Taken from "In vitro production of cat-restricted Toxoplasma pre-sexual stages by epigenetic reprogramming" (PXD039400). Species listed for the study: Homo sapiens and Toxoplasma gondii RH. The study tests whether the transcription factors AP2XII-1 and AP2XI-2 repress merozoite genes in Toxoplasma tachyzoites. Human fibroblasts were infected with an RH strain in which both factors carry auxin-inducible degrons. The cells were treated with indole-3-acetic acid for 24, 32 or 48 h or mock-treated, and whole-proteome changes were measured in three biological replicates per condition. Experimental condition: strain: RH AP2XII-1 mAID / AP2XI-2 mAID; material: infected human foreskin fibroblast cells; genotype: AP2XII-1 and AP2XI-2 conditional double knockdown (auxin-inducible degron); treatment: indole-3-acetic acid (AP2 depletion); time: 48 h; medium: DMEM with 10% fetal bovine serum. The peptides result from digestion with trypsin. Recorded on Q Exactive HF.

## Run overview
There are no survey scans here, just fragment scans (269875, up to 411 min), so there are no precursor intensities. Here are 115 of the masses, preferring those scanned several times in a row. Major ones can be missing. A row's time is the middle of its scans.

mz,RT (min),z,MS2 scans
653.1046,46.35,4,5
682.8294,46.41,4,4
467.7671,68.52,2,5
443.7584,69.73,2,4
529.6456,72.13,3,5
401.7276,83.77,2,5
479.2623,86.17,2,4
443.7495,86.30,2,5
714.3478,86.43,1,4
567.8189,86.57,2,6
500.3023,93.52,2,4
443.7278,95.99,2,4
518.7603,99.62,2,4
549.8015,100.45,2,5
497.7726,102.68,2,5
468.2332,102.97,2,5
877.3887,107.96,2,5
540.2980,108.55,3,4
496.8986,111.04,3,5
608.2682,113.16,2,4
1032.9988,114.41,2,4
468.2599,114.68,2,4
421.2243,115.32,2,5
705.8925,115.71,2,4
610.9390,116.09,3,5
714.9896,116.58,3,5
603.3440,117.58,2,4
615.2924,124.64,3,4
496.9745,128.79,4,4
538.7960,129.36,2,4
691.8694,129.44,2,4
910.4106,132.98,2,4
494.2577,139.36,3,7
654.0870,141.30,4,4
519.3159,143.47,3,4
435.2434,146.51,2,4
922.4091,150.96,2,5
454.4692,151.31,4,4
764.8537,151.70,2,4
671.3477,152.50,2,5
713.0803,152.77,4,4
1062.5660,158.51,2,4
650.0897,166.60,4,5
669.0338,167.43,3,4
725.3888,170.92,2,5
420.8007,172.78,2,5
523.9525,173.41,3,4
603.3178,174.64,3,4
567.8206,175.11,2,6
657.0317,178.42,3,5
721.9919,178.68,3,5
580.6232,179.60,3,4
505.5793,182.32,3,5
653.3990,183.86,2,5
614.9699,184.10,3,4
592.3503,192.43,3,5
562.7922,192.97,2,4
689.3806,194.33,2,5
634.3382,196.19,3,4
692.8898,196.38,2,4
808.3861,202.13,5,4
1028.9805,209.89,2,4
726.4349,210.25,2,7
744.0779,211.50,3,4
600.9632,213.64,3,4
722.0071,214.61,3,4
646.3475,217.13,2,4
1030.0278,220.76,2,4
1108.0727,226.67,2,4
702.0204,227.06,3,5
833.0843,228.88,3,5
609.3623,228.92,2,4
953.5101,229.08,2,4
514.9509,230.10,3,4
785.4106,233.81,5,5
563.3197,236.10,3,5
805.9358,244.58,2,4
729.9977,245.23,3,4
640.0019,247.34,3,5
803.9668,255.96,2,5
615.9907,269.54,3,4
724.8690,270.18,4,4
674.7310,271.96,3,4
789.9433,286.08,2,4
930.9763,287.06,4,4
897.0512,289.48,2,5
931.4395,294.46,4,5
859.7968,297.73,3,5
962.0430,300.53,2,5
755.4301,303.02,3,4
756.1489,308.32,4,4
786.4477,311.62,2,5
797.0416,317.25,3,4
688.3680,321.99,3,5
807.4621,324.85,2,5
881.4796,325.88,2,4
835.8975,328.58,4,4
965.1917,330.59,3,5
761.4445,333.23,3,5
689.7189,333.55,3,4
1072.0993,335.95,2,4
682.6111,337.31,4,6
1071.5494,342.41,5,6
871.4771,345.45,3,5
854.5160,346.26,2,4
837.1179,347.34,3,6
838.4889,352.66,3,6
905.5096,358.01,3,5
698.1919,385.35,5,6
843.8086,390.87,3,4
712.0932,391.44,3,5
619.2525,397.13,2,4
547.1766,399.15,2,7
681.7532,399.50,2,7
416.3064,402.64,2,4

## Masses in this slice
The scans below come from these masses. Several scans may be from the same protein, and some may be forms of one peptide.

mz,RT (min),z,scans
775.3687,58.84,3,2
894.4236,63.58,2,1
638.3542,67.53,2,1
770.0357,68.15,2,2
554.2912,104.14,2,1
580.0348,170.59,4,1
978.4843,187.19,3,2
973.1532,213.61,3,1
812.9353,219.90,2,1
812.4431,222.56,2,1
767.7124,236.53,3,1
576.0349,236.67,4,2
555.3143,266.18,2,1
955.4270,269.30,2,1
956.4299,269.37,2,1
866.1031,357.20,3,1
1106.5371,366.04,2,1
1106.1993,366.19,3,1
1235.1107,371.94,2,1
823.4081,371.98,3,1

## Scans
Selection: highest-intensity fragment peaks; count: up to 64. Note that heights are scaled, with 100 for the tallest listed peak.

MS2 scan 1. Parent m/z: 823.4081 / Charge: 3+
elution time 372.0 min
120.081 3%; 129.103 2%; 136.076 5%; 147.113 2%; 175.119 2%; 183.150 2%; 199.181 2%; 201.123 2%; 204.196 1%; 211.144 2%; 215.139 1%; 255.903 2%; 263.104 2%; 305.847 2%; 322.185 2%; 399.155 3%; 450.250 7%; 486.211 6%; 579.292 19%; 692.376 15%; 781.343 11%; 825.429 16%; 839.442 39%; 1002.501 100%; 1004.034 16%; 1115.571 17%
Peak annotations: y1+ 175.119 | y2+ 322.185 | y3+ 450.250 | y4+ 579.292 | y5+ 692.376 | y6+ 839.442 | y7+ 1002.501 | y8+ 1115.571 | internal SL 201.123 | imm(F) 120.081 | imm(Y) 136.076
Peptide candidates:
1. FTDTPESLELGYLYFLEQFR, probability 0.90
Source protein: Exportin 7, putative (BN1205_053090, B9PYV2, Toxoplasma gondii)

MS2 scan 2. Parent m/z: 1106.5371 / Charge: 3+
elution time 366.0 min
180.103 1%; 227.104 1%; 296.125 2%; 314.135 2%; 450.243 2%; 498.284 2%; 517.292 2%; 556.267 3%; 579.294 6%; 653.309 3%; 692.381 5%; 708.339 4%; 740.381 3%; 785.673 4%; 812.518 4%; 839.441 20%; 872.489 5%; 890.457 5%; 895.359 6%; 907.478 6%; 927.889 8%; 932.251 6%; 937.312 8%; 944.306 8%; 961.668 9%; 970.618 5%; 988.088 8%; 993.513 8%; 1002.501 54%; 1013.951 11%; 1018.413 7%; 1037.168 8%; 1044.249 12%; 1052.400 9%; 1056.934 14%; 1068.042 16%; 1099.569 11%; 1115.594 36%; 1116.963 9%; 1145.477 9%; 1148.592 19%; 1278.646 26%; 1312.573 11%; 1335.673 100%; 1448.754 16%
Peak annotations: y3+ 450.243 | y4+ 579.294 | y5+ 692.381 | y6+ 839.441 | y7+ 1002.501 | y8+ 1115.594 | y9+ 1278.646 | y10+ 1335.673 | y11+ 1448.754 | b11+ 1312.573 | y16-H2O++ 993.513 | internal PE 227.104 | internal DTP-H2O 296.125 | internal DTP 314.135
Peptide candidates:
1. LM[+15.9949]DETNKFTDTPESLELGYLYFLEQFR via the M+2 peak, probability 0.90
Source protein: Exportin 7, putative (BN1205_053090, B9PYV2, Toxoplasma gondii)

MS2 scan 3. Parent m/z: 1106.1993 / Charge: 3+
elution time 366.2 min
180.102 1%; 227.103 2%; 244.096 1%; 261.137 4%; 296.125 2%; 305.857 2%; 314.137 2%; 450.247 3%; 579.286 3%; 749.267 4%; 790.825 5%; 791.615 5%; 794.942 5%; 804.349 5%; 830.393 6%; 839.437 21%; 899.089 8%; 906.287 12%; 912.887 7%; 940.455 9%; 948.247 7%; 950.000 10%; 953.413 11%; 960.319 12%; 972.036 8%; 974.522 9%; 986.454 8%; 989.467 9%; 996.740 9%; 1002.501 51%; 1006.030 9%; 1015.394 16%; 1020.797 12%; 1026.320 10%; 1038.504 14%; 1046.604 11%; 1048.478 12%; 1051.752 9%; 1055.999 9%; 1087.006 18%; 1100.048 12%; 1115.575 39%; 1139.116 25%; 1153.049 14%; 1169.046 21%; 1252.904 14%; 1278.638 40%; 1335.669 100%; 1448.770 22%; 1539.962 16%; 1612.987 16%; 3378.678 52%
Peak annotations: y3+ 450.247 | y4+ 579.286 | y6+ 839.437 | y7+ 1002.501 | y8+ 1115.575 | y9+ 1278.638 | y10+ 1335.669 | y11+ 1448.770 | b14-H2O++ 804.349
Peptide candidates:
1. LM[+15.9949]DETNKFTDTPESLELGYLYFLEQFR via the M+1 peak, probability 0.75
2. LM[+15.9949]DETN[+0.9840]KFTDTPESLELGYLYFLEQFR, probability 0.10
Source protein: Exportin 7, putative (BN1205_053090, B9PYV2, Toxoplasma gondii)

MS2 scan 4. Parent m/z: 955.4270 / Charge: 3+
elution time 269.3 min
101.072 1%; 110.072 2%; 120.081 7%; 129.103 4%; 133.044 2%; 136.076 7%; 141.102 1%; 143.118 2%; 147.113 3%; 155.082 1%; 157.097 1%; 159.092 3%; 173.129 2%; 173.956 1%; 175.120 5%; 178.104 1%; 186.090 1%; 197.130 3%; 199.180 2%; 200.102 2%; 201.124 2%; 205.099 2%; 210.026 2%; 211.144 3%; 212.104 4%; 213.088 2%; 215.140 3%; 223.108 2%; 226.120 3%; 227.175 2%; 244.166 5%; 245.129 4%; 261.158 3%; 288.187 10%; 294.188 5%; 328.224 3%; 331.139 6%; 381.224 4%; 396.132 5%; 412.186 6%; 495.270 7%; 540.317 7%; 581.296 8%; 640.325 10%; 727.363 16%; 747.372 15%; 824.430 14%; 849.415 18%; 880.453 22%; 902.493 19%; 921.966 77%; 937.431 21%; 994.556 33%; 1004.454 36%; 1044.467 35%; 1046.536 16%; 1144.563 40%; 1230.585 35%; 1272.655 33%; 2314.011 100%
Peak annotations: y1+ 147.113 | y2+ 244.166 | y3+ 381.224 | y4+ 495.270 | y8+ 994.556 | y10+ 1272.655 | b3+ 331.139 | y1-H2O+ 129.103 | a2+ 143.118 | imm(H) 110.072 | imm(F) 120.081 | imm(C(cam)) 133.044 | imm(Y) 136.076 | imm(W) 159.092
Peptide candidates:
1. GIC[+57.0215]M[+15.9949]AC[+57.0215]NTTESYSTMFSWLINHPK, probability 0.85
Source protein: Exportin 7, putative (BN1205_053090, B9PYV2, Toxoplasma gondii)

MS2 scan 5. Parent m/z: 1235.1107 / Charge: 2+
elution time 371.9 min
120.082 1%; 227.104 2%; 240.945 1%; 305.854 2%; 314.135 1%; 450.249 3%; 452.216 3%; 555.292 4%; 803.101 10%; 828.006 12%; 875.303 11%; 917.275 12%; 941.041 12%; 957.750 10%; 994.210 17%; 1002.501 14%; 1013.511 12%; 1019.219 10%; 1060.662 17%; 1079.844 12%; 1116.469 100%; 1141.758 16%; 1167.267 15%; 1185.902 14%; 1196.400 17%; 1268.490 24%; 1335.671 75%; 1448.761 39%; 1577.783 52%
Peak annotations: y3+ 450.249 | y7+ 1002.501 | y10+ 1335.671 | y11+ 1448.761 | y12+ 1577.783 | internal DTP 314.135 | imm(F) 120.082
Peptide candidates:
1. FTDTPESLELGYLYFLEQFR via the M+1 peak, probability 0.90
Source protein: Exportin 7, putative (BN1205_053090, B9PYV2, Toxoplasma gondii)

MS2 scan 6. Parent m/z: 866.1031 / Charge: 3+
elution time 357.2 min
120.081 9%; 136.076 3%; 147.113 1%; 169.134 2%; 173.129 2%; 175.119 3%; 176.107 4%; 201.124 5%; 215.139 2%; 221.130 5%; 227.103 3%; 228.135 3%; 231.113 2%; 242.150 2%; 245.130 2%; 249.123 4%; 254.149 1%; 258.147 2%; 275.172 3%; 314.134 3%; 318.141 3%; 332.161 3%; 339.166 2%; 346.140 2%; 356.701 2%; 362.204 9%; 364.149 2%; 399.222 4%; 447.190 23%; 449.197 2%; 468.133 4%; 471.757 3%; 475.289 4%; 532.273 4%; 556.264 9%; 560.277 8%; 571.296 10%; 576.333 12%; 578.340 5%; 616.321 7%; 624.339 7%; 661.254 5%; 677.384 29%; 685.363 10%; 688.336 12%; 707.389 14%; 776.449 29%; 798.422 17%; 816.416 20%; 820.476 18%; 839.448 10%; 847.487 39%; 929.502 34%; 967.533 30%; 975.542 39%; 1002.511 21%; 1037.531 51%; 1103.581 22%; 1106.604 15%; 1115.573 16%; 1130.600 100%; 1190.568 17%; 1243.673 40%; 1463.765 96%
Compared with scan 1, the neutral mass is about 128.09 Da heavier. Shifted by that mass: scan 1's y3+ to 578.340 (y4+ here), y4+ to 707.389 (y5+ here), y5+ to 820.476 (y6+ here), y6+ to 967.533 (y7+ here), y7+ to 1130.600 (y8+ here).
Peak annotations: y1+ 147.113 | y4+ 578.340 | y5+ 707.389 | y6+ 820.476 | y7+ 967.533 | y8+ 1130.600 | y9+ 1243.673 | y11+ 1463.765 | b2+ 249.123 | b3+ 364.149 | b11+ 1190.568 | b2-H2O+ 231.113 | b3-H2O+ 346.140 | b4-H2O+ 447.190 | a2+ 221.130 | internal SL-CO 173.129 | internal SL 201.124 | internal PE 227.103 | internal DTP 314.134 | internal PESLE 556.264 | imm(F) 120.081 | imm(Y) 136.076
Peptide candidates:
1. FTDTPESLELGYLYFLEQFRK, probability 0.99
Source protein: Exportin 7, putative (BN1205_053090, B9PYV2, Toxoplasma gondii)

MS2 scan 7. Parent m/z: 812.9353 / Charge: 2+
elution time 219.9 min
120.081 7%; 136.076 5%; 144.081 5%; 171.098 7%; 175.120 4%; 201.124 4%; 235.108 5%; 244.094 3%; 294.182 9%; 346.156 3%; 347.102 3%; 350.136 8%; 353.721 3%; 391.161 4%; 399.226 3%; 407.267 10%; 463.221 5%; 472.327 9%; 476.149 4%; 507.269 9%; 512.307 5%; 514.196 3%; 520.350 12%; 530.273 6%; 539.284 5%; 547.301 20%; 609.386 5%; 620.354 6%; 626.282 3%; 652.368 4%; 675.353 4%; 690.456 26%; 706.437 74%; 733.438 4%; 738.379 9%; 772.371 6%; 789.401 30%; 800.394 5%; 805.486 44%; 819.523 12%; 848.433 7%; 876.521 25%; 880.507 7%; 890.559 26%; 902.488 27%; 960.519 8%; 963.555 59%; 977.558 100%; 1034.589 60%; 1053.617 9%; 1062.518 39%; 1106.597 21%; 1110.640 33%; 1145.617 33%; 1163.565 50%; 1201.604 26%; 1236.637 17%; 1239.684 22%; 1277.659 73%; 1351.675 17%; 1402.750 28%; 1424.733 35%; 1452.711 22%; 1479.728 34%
Peak annotations: y2+ 294.182 | y3+ 407.267 | y4+ 520.350 | y6+ 690.456 | y7+ 805.486 | y8+ 876.521 | y9+ 963.555 | y10+ 1034.589 | y13+ 1424.733 | b2+ 201.124 | b4+ 463.221 | y11-NH3+ 1145.617 | internal AN[+0.9840]G 244.094 | internal SFD 350.136 | internal FDQ 391.161 | internal N[+0.9840]GIL 399.226 | imm(F) 120.081
Peptide candidates:
1. ISFDQASAN[+0.9840]GILLFK, probability 0.99
Source protein: Exportin 7, putative (BN1205_053090, B9PYV2, Toxoplasma gondii)

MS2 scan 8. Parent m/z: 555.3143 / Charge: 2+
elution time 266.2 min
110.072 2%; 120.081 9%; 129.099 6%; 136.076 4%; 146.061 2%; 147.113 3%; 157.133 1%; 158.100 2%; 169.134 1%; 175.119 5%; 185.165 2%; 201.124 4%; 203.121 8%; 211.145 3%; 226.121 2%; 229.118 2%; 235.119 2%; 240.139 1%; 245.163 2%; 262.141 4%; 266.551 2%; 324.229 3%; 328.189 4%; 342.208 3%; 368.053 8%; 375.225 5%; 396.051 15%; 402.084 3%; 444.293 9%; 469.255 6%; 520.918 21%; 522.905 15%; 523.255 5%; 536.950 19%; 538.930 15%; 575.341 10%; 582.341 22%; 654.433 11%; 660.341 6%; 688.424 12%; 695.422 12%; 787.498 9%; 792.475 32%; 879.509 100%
Peak annotations: y1+ 175.119 | y3+ 469.255 | y4+ 582.341 | y5+ 695.422 | y6+ 792.475 | y7+ 879.509 | a2+ 203.121 | internal PL 211.145 | internal PLL 324.229 | imm(F) 120.081
Peptide candidates:
1. MVSPLLFFR, probability 0.99
Source protein: Exportin 7, putative (BN1205_053090, B9PYV2, Toxoplasma gondii)

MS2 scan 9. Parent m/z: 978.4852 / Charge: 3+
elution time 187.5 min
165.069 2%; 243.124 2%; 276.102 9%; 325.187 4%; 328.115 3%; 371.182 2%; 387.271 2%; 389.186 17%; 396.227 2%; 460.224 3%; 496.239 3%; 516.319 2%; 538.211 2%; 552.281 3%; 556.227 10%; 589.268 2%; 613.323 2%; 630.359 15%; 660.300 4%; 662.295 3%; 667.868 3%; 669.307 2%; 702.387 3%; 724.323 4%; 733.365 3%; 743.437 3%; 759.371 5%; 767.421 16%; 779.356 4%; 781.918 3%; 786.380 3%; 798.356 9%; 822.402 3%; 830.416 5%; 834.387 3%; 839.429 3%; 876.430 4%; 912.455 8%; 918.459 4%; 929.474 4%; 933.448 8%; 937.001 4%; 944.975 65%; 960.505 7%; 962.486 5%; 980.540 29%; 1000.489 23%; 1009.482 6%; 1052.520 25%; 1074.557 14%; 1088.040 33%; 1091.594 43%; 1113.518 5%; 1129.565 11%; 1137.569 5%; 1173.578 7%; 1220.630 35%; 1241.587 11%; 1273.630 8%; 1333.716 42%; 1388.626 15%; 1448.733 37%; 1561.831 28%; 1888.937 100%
Peak annotations: y3+ 387.271 | y4+ 516.319 | y5+ 630.359 | y6+ 767.421 | y9+ 1091.594 | y10+ 1220.630 | y11+ 1333.716 | y12+ 1448.733 | y13+ 1561.831 | y16+ 1888.937 | y16++ 944.975 | y18++ 1052.520 | y19++ 1088.040 | y20++ 1137.569 | y25+++ 929.474 | b2+ 276.102 | b3+ 389.186 | b4+ 460.224 | b5+ 589.268 | b6+ 660.300 | b7+ 759.371 | b8+ 830.416 | y5-NH3+ 613.323 | y9-NH3+ 1074.557 | y17-NH3++ 1000.489 | b3-CH4SO+ 325.187 | b3-H2O+ 371.182 | b4-CH4SO+ 396.227 | internal PDD 328.115 | internal PDDLD 556.227 | internal PDDLDL 669.307
Peptide candidates:
1. M[+15.9949]QLAEAVASQPDDLDLENPLHNEVLR, probability 0.99
Source protein: Exportin 7, putative (BN1205_053090, B9PYV2, Toxoplasma gondii)

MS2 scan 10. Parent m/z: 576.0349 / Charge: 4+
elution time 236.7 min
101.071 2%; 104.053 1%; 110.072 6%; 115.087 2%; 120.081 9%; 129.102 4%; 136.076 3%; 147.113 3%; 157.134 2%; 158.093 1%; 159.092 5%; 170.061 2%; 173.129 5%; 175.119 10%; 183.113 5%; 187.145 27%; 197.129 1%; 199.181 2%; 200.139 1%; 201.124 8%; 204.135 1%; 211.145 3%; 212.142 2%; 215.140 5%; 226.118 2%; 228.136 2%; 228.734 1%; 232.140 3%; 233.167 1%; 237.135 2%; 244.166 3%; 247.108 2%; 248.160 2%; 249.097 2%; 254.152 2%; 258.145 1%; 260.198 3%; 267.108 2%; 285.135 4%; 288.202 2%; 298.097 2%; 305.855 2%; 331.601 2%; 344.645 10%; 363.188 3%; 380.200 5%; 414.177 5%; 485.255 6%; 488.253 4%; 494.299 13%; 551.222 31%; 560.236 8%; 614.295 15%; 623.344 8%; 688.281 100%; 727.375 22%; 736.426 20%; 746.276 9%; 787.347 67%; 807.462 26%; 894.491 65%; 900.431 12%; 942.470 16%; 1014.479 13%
Peak annotations: y1+ 175.119 | y4+ 551.222 | y5+ 688.281 | y5++ 344.645 | y6+ 787.347 | y7+ 900.431 | y8+ 1014.479 | b2+ 215.140 | y1-NH3+ 158.093 | y4-H2O++ 267.108 | b2-H2O+ 197.129 | a2+ 187.145 | internal LS-CO 173.129 | internal LS-H2O 183.113 | internal NI-CO 200.139 | internal LS 201.124 | internal NI 228.136 | internal VH 237.135 | internal FH 285.135 | internal HC[+57.0215] 298.097 | internal FHE 414.177 | imm(M) 104.053 | imm(H) 110.072 | imm(F) 120.081
Peptide candidates:
1. TLSLFHELASGMNIVHC[+57.0215]TDR, probability 0.90
Source protein: Exportin 7, putative (BN1205_053090, B9PYV2, Toxoplasma gondii)
Probable co-eluting peptide: AALSALESFLK/2 at m/z 575.33, with y1+ 147.113 | y2+ 260.198 | y4+ 494.299 | y5+ 623.344 | y6+ 736.426 | y7+ 807.462 | y8+ 894.491

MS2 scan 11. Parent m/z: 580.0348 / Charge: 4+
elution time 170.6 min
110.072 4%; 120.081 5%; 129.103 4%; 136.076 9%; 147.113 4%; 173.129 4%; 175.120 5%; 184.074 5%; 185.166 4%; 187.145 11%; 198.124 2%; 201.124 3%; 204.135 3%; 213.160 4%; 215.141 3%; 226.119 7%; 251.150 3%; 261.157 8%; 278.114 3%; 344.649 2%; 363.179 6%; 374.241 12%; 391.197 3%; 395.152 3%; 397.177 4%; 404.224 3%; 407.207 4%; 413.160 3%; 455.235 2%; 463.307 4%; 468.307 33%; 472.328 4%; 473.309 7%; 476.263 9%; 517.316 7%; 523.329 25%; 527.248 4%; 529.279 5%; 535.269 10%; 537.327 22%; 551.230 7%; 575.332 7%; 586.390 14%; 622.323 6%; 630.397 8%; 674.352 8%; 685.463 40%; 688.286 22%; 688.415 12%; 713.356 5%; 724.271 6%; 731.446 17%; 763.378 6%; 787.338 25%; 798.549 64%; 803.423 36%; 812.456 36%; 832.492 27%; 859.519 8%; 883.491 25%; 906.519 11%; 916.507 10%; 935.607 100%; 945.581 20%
Against scan 10, the neutral mass is about 16.00 Da heavier. Recurring here: scan 10's b2+, y1+, y4+, y5+ and y5++.
Peak annotations: y1+ 175.120 | y3+ 391.197 | y4+ 551.230 | y5+ 688.286 | y5++ 344.649 | b2+ 215.141 | a2+ 187.145 | imm(H) 110.072 | imm(F) 120.081
Peptide candidates:
1. TLSLFHELASGM[+15.9949]NIVHC[+57.0215]TDR, probability 0.90
Source protein: Exportin 7, putative (BN1205_053090, B9PYV2, Toxoplasma gondii)

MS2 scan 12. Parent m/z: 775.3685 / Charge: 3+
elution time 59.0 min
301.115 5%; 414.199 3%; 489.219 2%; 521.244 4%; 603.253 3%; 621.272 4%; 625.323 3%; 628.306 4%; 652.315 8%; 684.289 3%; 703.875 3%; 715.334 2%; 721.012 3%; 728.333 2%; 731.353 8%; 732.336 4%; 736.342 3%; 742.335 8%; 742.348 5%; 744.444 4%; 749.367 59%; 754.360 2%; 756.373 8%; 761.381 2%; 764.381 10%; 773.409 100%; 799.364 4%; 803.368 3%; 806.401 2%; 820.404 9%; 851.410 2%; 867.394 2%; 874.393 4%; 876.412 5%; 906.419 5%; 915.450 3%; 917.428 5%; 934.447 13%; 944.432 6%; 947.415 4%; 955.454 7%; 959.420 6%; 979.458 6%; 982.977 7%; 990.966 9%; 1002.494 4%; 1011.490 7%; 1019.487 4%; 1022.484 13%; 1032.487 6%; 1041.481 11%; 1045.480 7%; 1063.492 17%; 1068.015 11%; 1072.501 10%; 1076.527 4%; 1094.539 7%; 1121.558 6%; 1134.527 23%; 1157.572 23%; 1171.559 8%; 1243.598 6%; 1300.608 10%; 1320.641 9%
Peak annotations: y14++ 703.875 | y15++ 761.381 | y17++ 876.412 | y19++ 955.454 | y20++ 990.966 | y17-H2O++ 867.394 | b21-NH3++ 1045.480
Peptide candidates:
1. VPM[+15.9949]ASADDDGQGPSHVVNAELAK, probability 0.60
Source protein: Exportin 7, putative (BN1205_053090, B9PYV2, Toxoplasma gondii), if the peptide is right

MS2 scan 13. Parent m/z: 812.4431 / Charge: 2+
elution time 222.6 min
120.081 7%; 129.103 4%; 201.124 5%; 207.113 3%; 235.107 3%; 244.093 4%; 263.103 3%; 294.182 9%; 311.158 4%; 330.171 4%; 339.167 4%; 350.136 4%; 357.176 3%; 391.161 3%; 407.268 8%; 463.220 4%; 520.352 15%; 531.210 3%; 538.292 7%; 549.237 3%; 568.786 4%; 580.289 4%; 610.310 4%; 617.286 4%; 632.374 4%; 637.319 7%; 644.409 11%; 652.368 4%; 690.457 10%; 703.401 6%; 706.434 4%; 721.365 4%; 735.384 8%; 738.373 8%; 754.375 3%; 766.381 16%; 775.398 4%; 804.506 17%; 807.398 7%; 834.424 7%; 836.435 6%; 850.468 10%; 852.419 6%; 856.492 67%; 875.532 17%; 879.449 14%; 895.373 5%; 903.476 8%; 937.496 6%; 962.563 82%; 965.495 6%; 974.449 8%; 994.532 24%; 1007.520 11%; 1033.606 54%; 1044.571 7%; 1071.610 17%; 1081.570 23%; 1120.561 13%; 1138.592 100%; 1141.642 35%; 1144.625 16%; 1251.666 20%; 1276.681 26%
Compared with scan 7, the neutral mass is about 0.98 Da lighter. The peaks in common include that scan's b2+, b4+, y2+, y3+, y4+ and y6+. Shifted by that mass: that scan's y7+ to 804.506, y8+ to 875.532, y9+ to 962.563, y10+ to 1033.606.
Peak annotations: y2+ 294.182 | y3+ 407.268 | y4+ 520.352 | y6+ 690.457 | y7+ 804.506 | y8+ 875.532 | y9+ 962.563 | y10+ 1033.606 | y12+ 1276.681 | b2+ 201.124 | b4+ 463.220 | y1-H2O+ 129.103 | y11-NH3+ 1144.625 | internal SFD 350.136 | internal FDQ 391.161 | imm(F) 120.081
Peptide candidates:
1. ISFDQASANGILLFK, probability 0.99
Source protein: Exportin 7, putative (BN1205_053090, B9PYV2, Toxoplasma gondii)

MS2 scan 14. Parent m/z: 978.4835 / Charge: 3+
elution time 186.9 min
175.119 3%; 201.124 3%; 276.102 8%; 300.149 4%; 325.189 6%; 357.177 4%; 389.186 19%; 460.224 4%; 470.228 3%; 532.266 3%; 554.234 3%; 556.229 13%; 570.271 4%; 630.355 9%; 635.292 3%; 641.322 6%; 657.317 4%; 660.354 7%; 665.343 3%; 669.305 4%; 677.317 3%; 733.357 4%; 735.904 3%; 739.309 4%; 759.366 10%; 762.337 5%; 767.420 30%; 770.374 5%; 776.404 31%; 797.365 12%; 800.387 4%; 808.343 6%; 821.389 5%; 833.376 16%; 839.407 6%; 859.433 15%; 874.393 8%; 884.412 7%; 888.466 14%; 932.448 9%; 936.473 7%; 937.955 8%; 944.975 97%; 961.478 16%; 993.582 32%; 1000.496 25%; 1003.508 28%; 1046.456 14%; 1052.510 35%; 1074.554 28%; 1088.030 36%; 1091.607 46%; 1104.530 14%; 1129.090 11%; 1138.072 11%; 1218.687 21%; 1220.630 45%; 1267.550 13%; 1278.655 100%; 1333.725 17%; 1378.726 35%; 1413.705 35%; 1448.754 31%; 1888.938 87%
The same precursor as scan 9. Shared peaks include that scan's y9+, y10+, y11+, y12+, y16+, y16++, y18++ and y19++.
Peak annotations: y1+ 175.119 | y5+ 630.355 | y6+ 767.420 | y9+ 1091.607 | y10+ 1220.630 | y11+ 1333.725 | y12+ 1448.754 | y16+ 1888.938 | y16++ 944.975 | y18++ 1052.510 | y19++ 1088.030 | b2+ 276.102 | b3+ 389.186 | b4+ 460.224 | b7+ 759.366 | y9-NH3+ 1074.554 | y16-NH3++ 936.473 | y17-NH3++ 1000.496 | b3-CH4SO+ 325.189 | internal PDDLD 556.229 | internal PDDLDL 669.305
Peptide candidates:
1. M[+15.9949]QLAEAVASQPDDLDLENPLHNEVLR, probability 0.99
Source protein: Exportin 7, putative (BN1205_053090, B9PYV2, Toxoplasma gondii)
Probable co-eluting peptide: NLEGYVGFANLPNQVYR/2 at m/z 977.50, with b3+ 357.177 | b7+ 733.357 | y6+ 776.404 | y11+ 1278.655

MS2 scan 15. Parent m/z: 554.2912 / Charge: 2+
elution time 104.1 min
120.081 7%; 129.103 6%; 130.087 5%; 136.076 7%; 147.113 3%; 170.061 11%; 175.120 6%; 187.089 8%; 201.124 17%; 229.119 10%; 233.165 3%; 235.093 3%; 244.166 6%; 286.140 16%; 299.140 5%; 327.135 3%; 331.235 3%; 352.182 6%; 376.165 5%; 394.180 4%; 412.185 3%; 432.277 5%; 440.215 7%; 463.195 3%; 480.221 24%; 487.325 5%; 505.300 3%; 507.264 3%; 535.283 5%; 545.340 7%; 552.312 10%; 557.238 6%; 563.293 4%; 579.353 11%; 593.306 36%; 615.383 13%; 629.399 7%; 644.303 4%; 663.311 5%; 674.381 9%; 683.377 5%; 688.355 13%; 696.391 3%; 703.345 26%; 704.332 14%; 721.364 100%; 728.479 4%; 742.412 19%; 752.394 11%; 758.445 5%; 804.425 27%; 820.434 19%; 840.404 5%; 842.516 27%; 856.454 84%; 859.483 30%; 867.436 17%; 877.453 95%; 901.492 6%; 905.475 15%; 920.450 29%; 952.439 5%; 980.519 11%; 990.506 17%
Peak annotations: y1+ 147.113 | y3+ 331.235 | y4+ 432.277 | y5+ 579.353 | y6+ 742.412 | y7+ 905.475 | y1-H2O+ 129.103 | y1-NH3+ 130.087 | y2-NH3+ 201.124 | imm(F) 120.081 | imm(Y) 136.076
Peptide candidates:
1. TTYYFTLAK, probability 0.90
Source protein: Exportin 7, putative (BN1205_053090, B9PYV2, Toxoplasma gondii)

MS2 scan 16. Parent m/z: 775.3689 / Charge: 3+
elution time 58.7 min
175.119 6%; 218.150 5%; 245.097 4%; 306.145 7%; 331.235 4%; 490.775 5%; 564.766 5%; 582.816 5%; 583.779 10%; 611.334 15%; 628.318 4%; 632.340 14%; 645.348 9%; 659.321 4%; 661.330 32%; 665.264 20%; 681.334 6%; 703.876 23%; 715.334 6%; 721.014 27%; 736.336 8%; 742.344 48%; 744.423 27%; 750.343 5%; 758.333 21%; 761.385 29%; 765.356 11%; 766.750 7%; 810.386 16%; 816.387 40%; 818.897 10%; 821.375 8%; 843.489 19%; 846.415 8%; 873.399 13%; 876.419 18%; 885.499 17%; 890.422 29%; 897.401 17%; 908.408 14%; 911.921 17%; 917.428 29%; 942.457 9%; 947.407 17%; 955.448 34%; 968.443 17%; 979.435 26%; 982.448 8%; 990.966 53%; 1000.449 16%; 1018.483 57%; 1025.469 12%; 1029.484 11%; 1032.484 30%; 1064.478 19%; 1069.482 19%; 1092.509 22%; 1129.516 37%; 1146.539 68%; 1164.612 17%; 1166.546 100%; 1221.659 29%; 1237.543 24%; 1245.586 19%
Peak annotations: y2+ 218.150 | y3+ 331.235 | y6+ 645.348 | y7+ 744.423 | y8+ 843.489 | y9++ 490.775 | y11++ 582.816 | y12+ 1221.659 | y12++ 611.334 | y14++ 703.876 | y15++ 761.385 | y16++ 818.897 | y17++ 876.419 | y18++ 911.921 | y19++ 955.448 | y20++ 990.966 | y21++ 1064.478 | y22+++ 742.344 | b18++ 897.401 | y6-NH3+ 628.318 | y16-NH3++ 810.386 | y20-NH3++ 982.448 | y21-CH4SO++ 1032.484
Peptide candidates:
1. VPM[+15.9949]ASADDDGQGPSHVVNAELAK, probability 0.99
Source protein: Exportin 7, putative (BN1205_053090, B9PYV2, Toxoplasma gondii)
Probable co-eluting peptide: SAFVQQEEGSALER/2 at m/z 775.87, with y1+ 175.119 | b3+ 306.145 | y6+ 632.340 | b6+ 661.330 | y8+ 890.422 | y9+ 1018.483 | y10+ 1146.539

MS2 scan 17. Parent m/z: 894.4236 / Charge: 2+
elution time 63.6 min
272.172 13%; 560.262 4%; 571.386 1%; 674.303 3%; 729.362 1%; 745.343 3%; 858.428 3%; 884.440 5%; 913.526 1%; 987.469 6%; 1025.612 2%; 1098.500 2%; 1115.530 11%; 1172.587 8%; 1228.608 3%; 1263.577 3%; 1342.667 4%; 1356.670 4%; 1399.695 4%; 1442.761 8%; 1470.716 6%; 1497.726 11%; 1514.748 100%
Peak annotations: y4+ 560.262 | y5+ 674.303 | y6+ 745.343 | y7+ 858.428 | y8+ 987.469 | y9+ 1115.530 | y10+ 1228.608 | y11+ 1342.667 | y9-NH3+ 1098.500
Peptide candidates:
1. TADGTNIQELANPQC[+57.0215]R, probability 0.99
Source protein: Exportin 7, putative (BN1205_053090, B9PYV2, Toxoplasma gondii)

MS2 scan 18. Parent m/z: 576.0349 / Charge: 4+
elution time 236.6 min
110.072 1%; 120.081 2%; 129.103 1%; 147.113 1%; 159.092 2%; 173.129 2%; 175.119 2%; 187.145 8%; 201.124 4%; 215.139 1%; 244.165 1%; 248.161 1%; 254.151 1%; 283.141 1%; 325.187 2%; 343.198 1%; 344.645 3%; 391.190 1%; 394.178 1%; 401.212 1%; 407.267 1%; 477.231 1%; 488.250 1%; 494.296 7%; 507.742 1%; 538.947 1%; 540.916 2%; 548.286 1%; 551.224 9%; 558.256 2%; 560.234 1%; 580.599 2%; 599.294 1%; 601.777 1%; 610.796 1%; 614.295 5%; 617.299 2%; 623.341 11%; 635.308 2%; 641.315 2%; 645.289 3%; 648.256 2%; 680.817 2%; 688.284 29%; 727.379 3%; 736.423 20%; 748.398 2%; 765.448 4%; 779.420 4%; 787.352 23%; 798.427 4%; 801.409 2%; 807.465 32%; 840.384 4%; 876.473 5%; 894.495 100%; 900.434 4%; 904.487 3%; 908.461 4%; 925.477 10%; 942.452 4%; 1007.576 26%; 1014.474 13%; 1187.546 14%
Same precursor as scan 10 and at about the same time. Recurring here: that scan's b2+, y1+, y4+, y5+, y5++, y6+, y7+ and y8+.
Peak annotations: y1+ 175.119 | y3+ 391.190 | y4+ 551.224 | y5+ 688.284 | y5++ 344.645 | y6+ 787.352 | y6++ 394.178 | y7+ 900.434 | y8+ 1014.474 | y8++ 507.742 | y10++ 601.777 | y11++ 645.289 | y15+++ 580.599 | b2+ 215.139 | a2+ 187.145 | imm(H) 110.072 | imm(F) 120.081
Peptide candidates:
1. TLSLFHELASGMNIVHC[+57.0215]TDR, probability 0.99
Source protein: Exportin 7, putative (BN1205_053090, B9PYV2, Toxoplasma gondii)
Probable co-eluting peptide: AALSALESFLK/2 at m/z 575.33, with y1+ 147.113 | b4+ 343.198 | y3+ 407.267 | y4+ 494.296 | y5+ 623.341 | y6+ 736.423 | y7+ 807.465 | y8+ 894.495 | y9+ 1007.576

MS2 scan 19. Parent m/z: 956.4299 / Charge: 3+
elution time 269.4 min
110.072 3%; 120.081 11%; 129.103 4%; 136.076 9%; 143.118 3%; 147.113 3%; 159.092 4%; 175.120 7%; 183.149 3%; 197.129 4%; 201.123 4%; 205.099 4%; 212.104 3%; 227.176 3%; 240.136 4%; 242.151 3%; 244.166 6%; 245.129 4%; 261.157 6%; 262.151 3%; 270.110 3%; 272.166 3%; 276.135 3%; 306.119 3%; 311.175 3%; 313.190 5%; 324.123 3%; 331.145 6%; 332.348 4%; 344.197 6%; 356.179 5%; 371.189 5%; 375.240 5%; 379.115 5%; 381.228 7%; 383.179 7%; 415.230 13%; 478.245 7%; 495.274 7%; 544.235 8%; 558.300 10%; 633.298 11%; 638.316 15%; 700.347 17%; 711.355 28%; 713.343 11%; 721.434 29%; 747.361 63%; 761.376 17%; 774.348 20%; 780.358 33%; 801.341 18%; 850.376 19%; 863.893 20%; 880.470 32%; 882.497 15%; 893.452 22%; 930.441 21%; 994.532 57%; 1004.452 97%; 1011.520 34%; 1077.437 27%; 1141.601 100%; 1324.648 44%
Peak annotations: y1+ 147.113 | y2+ 244.166 | y3+ 381.228 | y4+ 495.274 | y6+ 721.434 | y8+ 994.532 | y9+ 1141.601 | b3+ 331.145 | y1-H2O+ 129.103 | y4-NH3+ 478.245 | a2+ 143.118 | imm(H) 110.072 | imm(F) 120.081 | imm(Y) 136.076 | imm(W) 159.092
Peptide candidates:
1. GIC[+57.0215]M[+15.9949]AC[+57.0215]NTTESYSTMFSWLINHPK via the M+3 peak, probability 0.70
2. GIC[+57.0215]MAC[+57.0215]NTTESYSTM[+15.9949]FSWLINHPK via the M+3 peak, probability 0.20
Source protein: Exportin 7, putative (BN1205_053090, B9PYV2, Toxoplasma gondii)

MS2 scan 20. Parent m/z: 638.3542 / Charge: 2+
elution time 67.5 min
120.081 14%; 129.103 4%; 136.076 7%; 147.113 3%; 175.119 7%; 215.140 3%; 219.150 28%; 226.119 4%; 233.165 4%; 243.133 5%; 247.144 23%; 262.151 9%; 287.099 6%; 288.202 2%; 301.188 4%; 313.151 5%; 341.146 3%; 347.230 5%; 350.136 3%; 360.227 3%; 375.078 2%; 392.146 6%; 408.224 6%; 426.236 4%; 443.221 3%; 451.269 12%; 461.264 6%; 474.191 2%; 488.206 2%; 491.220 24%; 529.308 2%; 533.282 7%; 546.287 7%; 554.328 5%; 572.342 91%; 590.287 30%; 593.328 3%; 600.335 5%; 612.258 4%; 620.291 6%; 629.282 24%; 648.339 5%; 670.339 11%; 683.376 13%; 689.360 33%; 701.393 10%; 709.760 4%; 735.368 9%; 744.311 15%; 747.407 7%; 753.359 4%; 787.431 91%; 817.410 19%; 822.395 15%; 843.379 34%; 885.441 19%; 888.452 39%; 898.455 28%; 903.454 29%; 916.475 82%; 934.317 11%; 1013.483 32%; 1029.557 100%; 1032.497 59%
Peak annotations: y1+ 147.113 | y3+ 347.230 | y5+ 572.342 | y7+ 787.431 | y8+ 916.475 | y9+ 1029.557 | b2+ 247.144 | b3+ 360.227 | y1-H2O+ 129.103 | y5-H2O+ 554.328 | y6-NH3+ 683.376 | y8-H2O+ 898.455 | a2+ 219.150 | internal LE-CO 215.140 | internal QP 226.119 | internal LE 243.133 | internal SQP 313.151 | internal PQSL 426.236 | imm(F) 120.081
Peptide candidates:
1. VFLESQPQSLK, probability 0.99
Source protein: Exportin 7, putative (BN1205_053090, B9PYV2, Toxoplasma gondii)

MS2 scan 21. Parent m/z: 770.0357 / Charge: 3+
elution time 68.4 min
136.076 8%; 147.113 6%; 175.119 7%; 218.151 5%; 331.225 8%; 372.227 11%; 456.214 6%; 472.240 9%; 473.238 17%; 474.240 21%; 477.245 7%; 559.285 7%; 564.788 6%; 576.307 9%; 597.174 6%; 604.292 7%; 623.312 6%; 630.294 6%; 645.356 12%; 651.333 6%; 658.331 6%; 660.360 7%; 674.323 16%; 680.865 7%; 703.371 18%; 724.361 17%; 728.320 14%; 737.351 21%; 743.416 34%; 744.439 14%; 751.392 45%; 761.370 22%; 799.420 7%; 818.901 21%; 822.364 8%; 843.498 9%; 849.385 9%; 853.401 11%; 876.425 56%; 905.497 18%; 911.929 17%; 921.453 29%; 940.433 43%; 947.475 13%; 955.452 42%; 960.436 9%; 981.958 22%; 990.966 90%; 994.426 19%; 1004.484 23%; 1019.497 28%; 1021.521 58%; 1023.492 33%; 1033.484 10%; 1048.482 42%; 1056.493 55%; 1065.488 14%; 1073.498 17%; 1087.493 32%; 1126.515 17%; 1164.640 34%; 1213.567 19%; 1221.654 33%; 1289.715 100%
Compared with scan 16, this peptide measures about 16.00 Da lighter. Recurring here: that scan's y7+, y8+, y12+, y16++, y17++, y18++, y19++ and y20++. Moved by the same mass, divided by the ion's charge: scan 16's y21++ to 1056.493.
Peak annotations: y1+ 147.113 | y2+ 218.151 | y6+ 645.356 | y7+ 744.439 | y8+ 843.498 | y11+ 1164.640 | y12+ 1221.654 | y16++ 818.901 | y17++ 876.425 | y18++ 911.929 | y19++ 955.452 | y20++ 990.966 | y21++ 1056.493 | y20-H2O++ 981.958
Peptide candidates:
1. VPMASADDDGQGPSHVVNAELAK, probability 0.99
Source protein: Exportin 7, putative (BN1205_053090, B9PYV2, Toxoplasma gondii)

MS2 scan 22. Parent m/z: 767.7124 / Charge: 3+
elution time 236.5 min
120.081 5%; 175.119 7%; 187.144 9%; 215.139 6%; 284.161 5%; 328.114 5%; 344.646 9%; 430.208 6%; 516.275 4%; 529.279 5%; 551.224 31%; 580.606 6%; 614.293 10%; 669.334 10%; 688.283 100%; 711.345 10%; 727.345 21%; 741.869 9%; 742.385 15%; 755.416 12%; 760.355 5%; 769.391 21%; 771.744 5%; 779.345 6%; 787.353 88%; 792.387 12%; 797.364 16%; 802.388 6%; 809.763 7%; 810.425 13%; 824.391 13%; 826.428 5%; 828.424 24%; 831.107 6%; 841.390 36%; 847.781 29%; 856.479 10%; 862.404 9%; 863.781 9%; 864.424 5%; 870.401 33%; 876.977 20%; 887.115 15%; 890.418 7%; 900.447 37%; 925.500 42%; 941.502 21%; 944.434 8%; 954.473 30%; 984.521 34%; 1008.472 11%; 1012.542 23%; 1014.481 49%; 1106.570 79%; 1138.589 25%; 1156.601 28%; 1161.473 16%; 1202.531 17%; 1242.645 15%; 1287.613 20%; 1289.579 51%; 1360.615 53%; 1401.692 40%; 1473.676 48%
Same neutral mass as scan 10, in a different charge state and at about the same time. The peaks in common include that scan's b2+, y1+, y4+, y5+, y5++, y6+, y7+ and y8+.
Peak annotations: y1+ 175.119 | y4+ 551.224 | y5+ 688.283 | y5++ 344.646 | y6+ 787.353 | y7+ 900.447 | y8+ 1014.481 | y10+ 1202.531 | y11+ 1289.579 | y12+ 1360.615 | y13+ 1473.676 | y15++ 870.401 | b2+ 215.139 | b7+ 828.424 | b8+ 941.502 | b9+ 1012.542 | b11+ 1156.601 | b13+ 1401.692 | b3-H2O+ 284.161 | b7-H2O+ 810.425 | b11-H2O+ 1138.589 | a2+ 187.144 | imm(F) 120.081
Peptide candidates:
1. TLSLFHELASGMNIVHC[+57.0215]TDR, probability 0.99
Source protein: Exportin 7, putative (BN1205_053090, B9PYV2, Toxoplasma gondii)

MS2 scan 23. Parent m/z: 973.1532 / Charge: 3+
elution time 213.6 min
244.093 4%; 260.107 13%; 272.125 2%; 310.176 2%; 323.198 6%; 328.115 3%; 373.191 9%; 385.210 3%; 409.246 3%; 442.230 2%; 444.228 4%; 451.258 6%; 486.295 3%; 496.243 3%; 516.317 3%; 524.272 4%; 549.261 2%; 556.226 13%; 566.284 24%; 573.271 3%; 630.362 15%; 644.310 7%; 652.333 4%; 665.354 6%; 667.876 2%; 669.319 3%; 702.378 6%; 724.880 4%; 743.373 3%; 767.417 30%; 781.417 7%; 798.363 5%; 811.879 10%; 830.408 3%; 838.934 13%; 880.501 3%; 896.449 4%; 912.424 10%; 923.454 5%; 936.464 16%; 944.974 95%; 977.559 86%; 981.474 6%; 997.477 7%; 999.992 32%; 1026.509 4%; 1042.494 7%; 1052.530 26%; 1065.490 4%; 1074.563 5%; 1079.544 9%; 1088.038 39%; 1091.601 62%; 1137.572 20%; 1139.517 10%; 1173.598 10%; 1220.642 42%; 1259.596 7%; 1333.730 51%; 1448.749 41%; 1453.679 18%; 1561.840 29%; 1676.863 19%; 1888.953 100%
Compared with scan 14, the neutral mass is about 15.99 Da lighter. Recurring here: scan 14's y9+, y10+, y11+, y12+, y16+, y16++, y18++ and y19++. Moved by the same mass: scan 14's b2+ to 260.107, b3+ to 373.191, b4+ to 444.228, b7+ to 743.373.
Peak annotations: y4+ 516.317 | y5+ 630.362 | y6+ 767.417 | y7+ 880.501 | y8+ 977.559 | y9+ 1091.601 | y10+ 1220.642 | y11+ 1333.730 | y12+ 1448.749 | y12++ 724.880 | y13+ 1561.840 | y13++ 781.417 | y14+ 1676.863 | y14++ 838.934 | y15++ 896.449 | y16+ 1888.953 | y16++ 944.974 | y18++ 1052.530 | y19++ 1088.038 | y20++ 1137.572 | b2+ 260.107 | b3+ 373.191 | b4+ 444.228 | b5+ 573.271 | b6+ 644.310 | b7+ 743.373 | y9-NH3+ 1074.563 | y16-NH3++ 936.464 | y17-H2O++ 999.992 | internal EN 244.093 | internal AEA 272.125 | internal PDD 328.115 | internal LAEA 385.210 | internal QLAE 442.230 | internal PDDLD 556.226
Peptide candidates:
1. MQLAEAVASQPDDLDLENPLHNEVLR, probability 0.99
Source protein: Exportin 7, putative (BN1205_053090, B9PYV2, Toxoplasma gondii)

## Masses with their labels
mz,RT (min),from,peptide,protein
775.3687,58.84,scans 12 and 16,VPM[+15.9949]ASADDDGQGPSHVVNAELAK,"Exportin 7, putative (B9PYV2)"
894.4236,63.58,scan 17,TADGTNIQELANPQC[+57.0215]R,"Exportin 7, putative (B9PYV2)"
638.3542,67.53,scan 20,VFLESQPQSLK,"Exportin 7, putative (B9PYV2)"
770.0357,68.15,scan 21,VPMASADDDGQGPSHVVNAELAK,"Exportin 7, putative (B9PYV2)"
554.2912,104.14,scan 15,TTYYFTLAK,"Exportin 7, putative (B9PYV2)"
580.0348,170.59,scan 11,TLSLFHELASGM[+15.9949]NIVHC[+57.0215]TDR,"Exportin 7, putative (B9PYV2)"
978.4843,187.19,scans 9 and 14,M[+15.9949]QLAEAVASQPDDLDLENPLHNEVLR,"Exportin 7, putative (B9PYV2)"
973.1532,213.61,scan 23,MQLAEAVASQPDDLDLENPLHNEVLR,"Exportin 7, putative (B9PYV2)"
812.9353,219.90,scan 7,ISFDQASAN[+0.9840]GILLFK,"Exportin 7, putative (B9PYV2)"
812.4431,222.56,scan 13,ISFDQASANGILLFK,"Exportin 7, putative (B9PYV2)"
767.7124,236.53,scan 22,TLSLFHELASGMNIVHC[+57.0215]TDR,"Exportin 7, putative (B9PYV2)"
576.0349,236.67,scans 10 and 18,TLSLFHELASGMNIVHC[+57.0215]TDR,"Exportin 7, putative (B9PYV2)"
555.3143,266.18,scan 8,MVSPLLFFR,"Exportin 7, putative (B9PYV2)"
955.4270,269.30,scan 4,GIC[+57.0215]M[+15.9949]AC[+57.0215]NTTESYSTMFSWLINHPK,"Exportin 7, putative (B9PYV2)"
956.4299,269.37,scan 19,GIC[+57.0215]M[+15.9949]AC[+57.0215]NTTESYSTMFSWLINHPK via the M+3 peak (site uncertain),"Exportin 7, putative (B9PYV2)"
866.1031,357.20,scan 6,FTDTPESLELGYLYFLEQFRK,"Exportin 7, putative (B9PYV2)"
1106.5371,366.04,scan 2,LM[+15.9949]DETNKFTDTPESLELGYLYFLEQFR via the M+2 peak,"Exportin 7, putative (B9PYV2)"
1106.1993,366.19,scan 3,LM[+15.9949]DETNKFTDTPESLELGYLYFLEQFR via the M+1 peak (uncertain),"Exportin 7, putative (B9PYV2)"
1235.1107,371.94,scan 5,FTDTPESLELGYLYFLEQFR via the M+1 peak,"Exportin 7, putative (B9PYV2)"
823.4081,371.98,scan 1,FTDTPESLELGYLYFLEQFR,"Exportin 7, putative (B9PYV2)"

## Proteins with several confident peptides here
- Scans 1, 2, 3, 4, 5, 6, 7, 8, 9, 10, 11, 13, 14, 15, 16, 17, 18, 19, 20, 21, 22 and 23: 12 peptides of Exportin 7, putative (BN1205_053090, B9PYV2, Toxoplasma gondii). These scans cover residues 438-446, 469-494, 560-582, 587-614, 670-689, 731-739, 777-792, 804-827, 869-883 and 1043-1053 of its 1147 residues. Scan 12 may belong here too.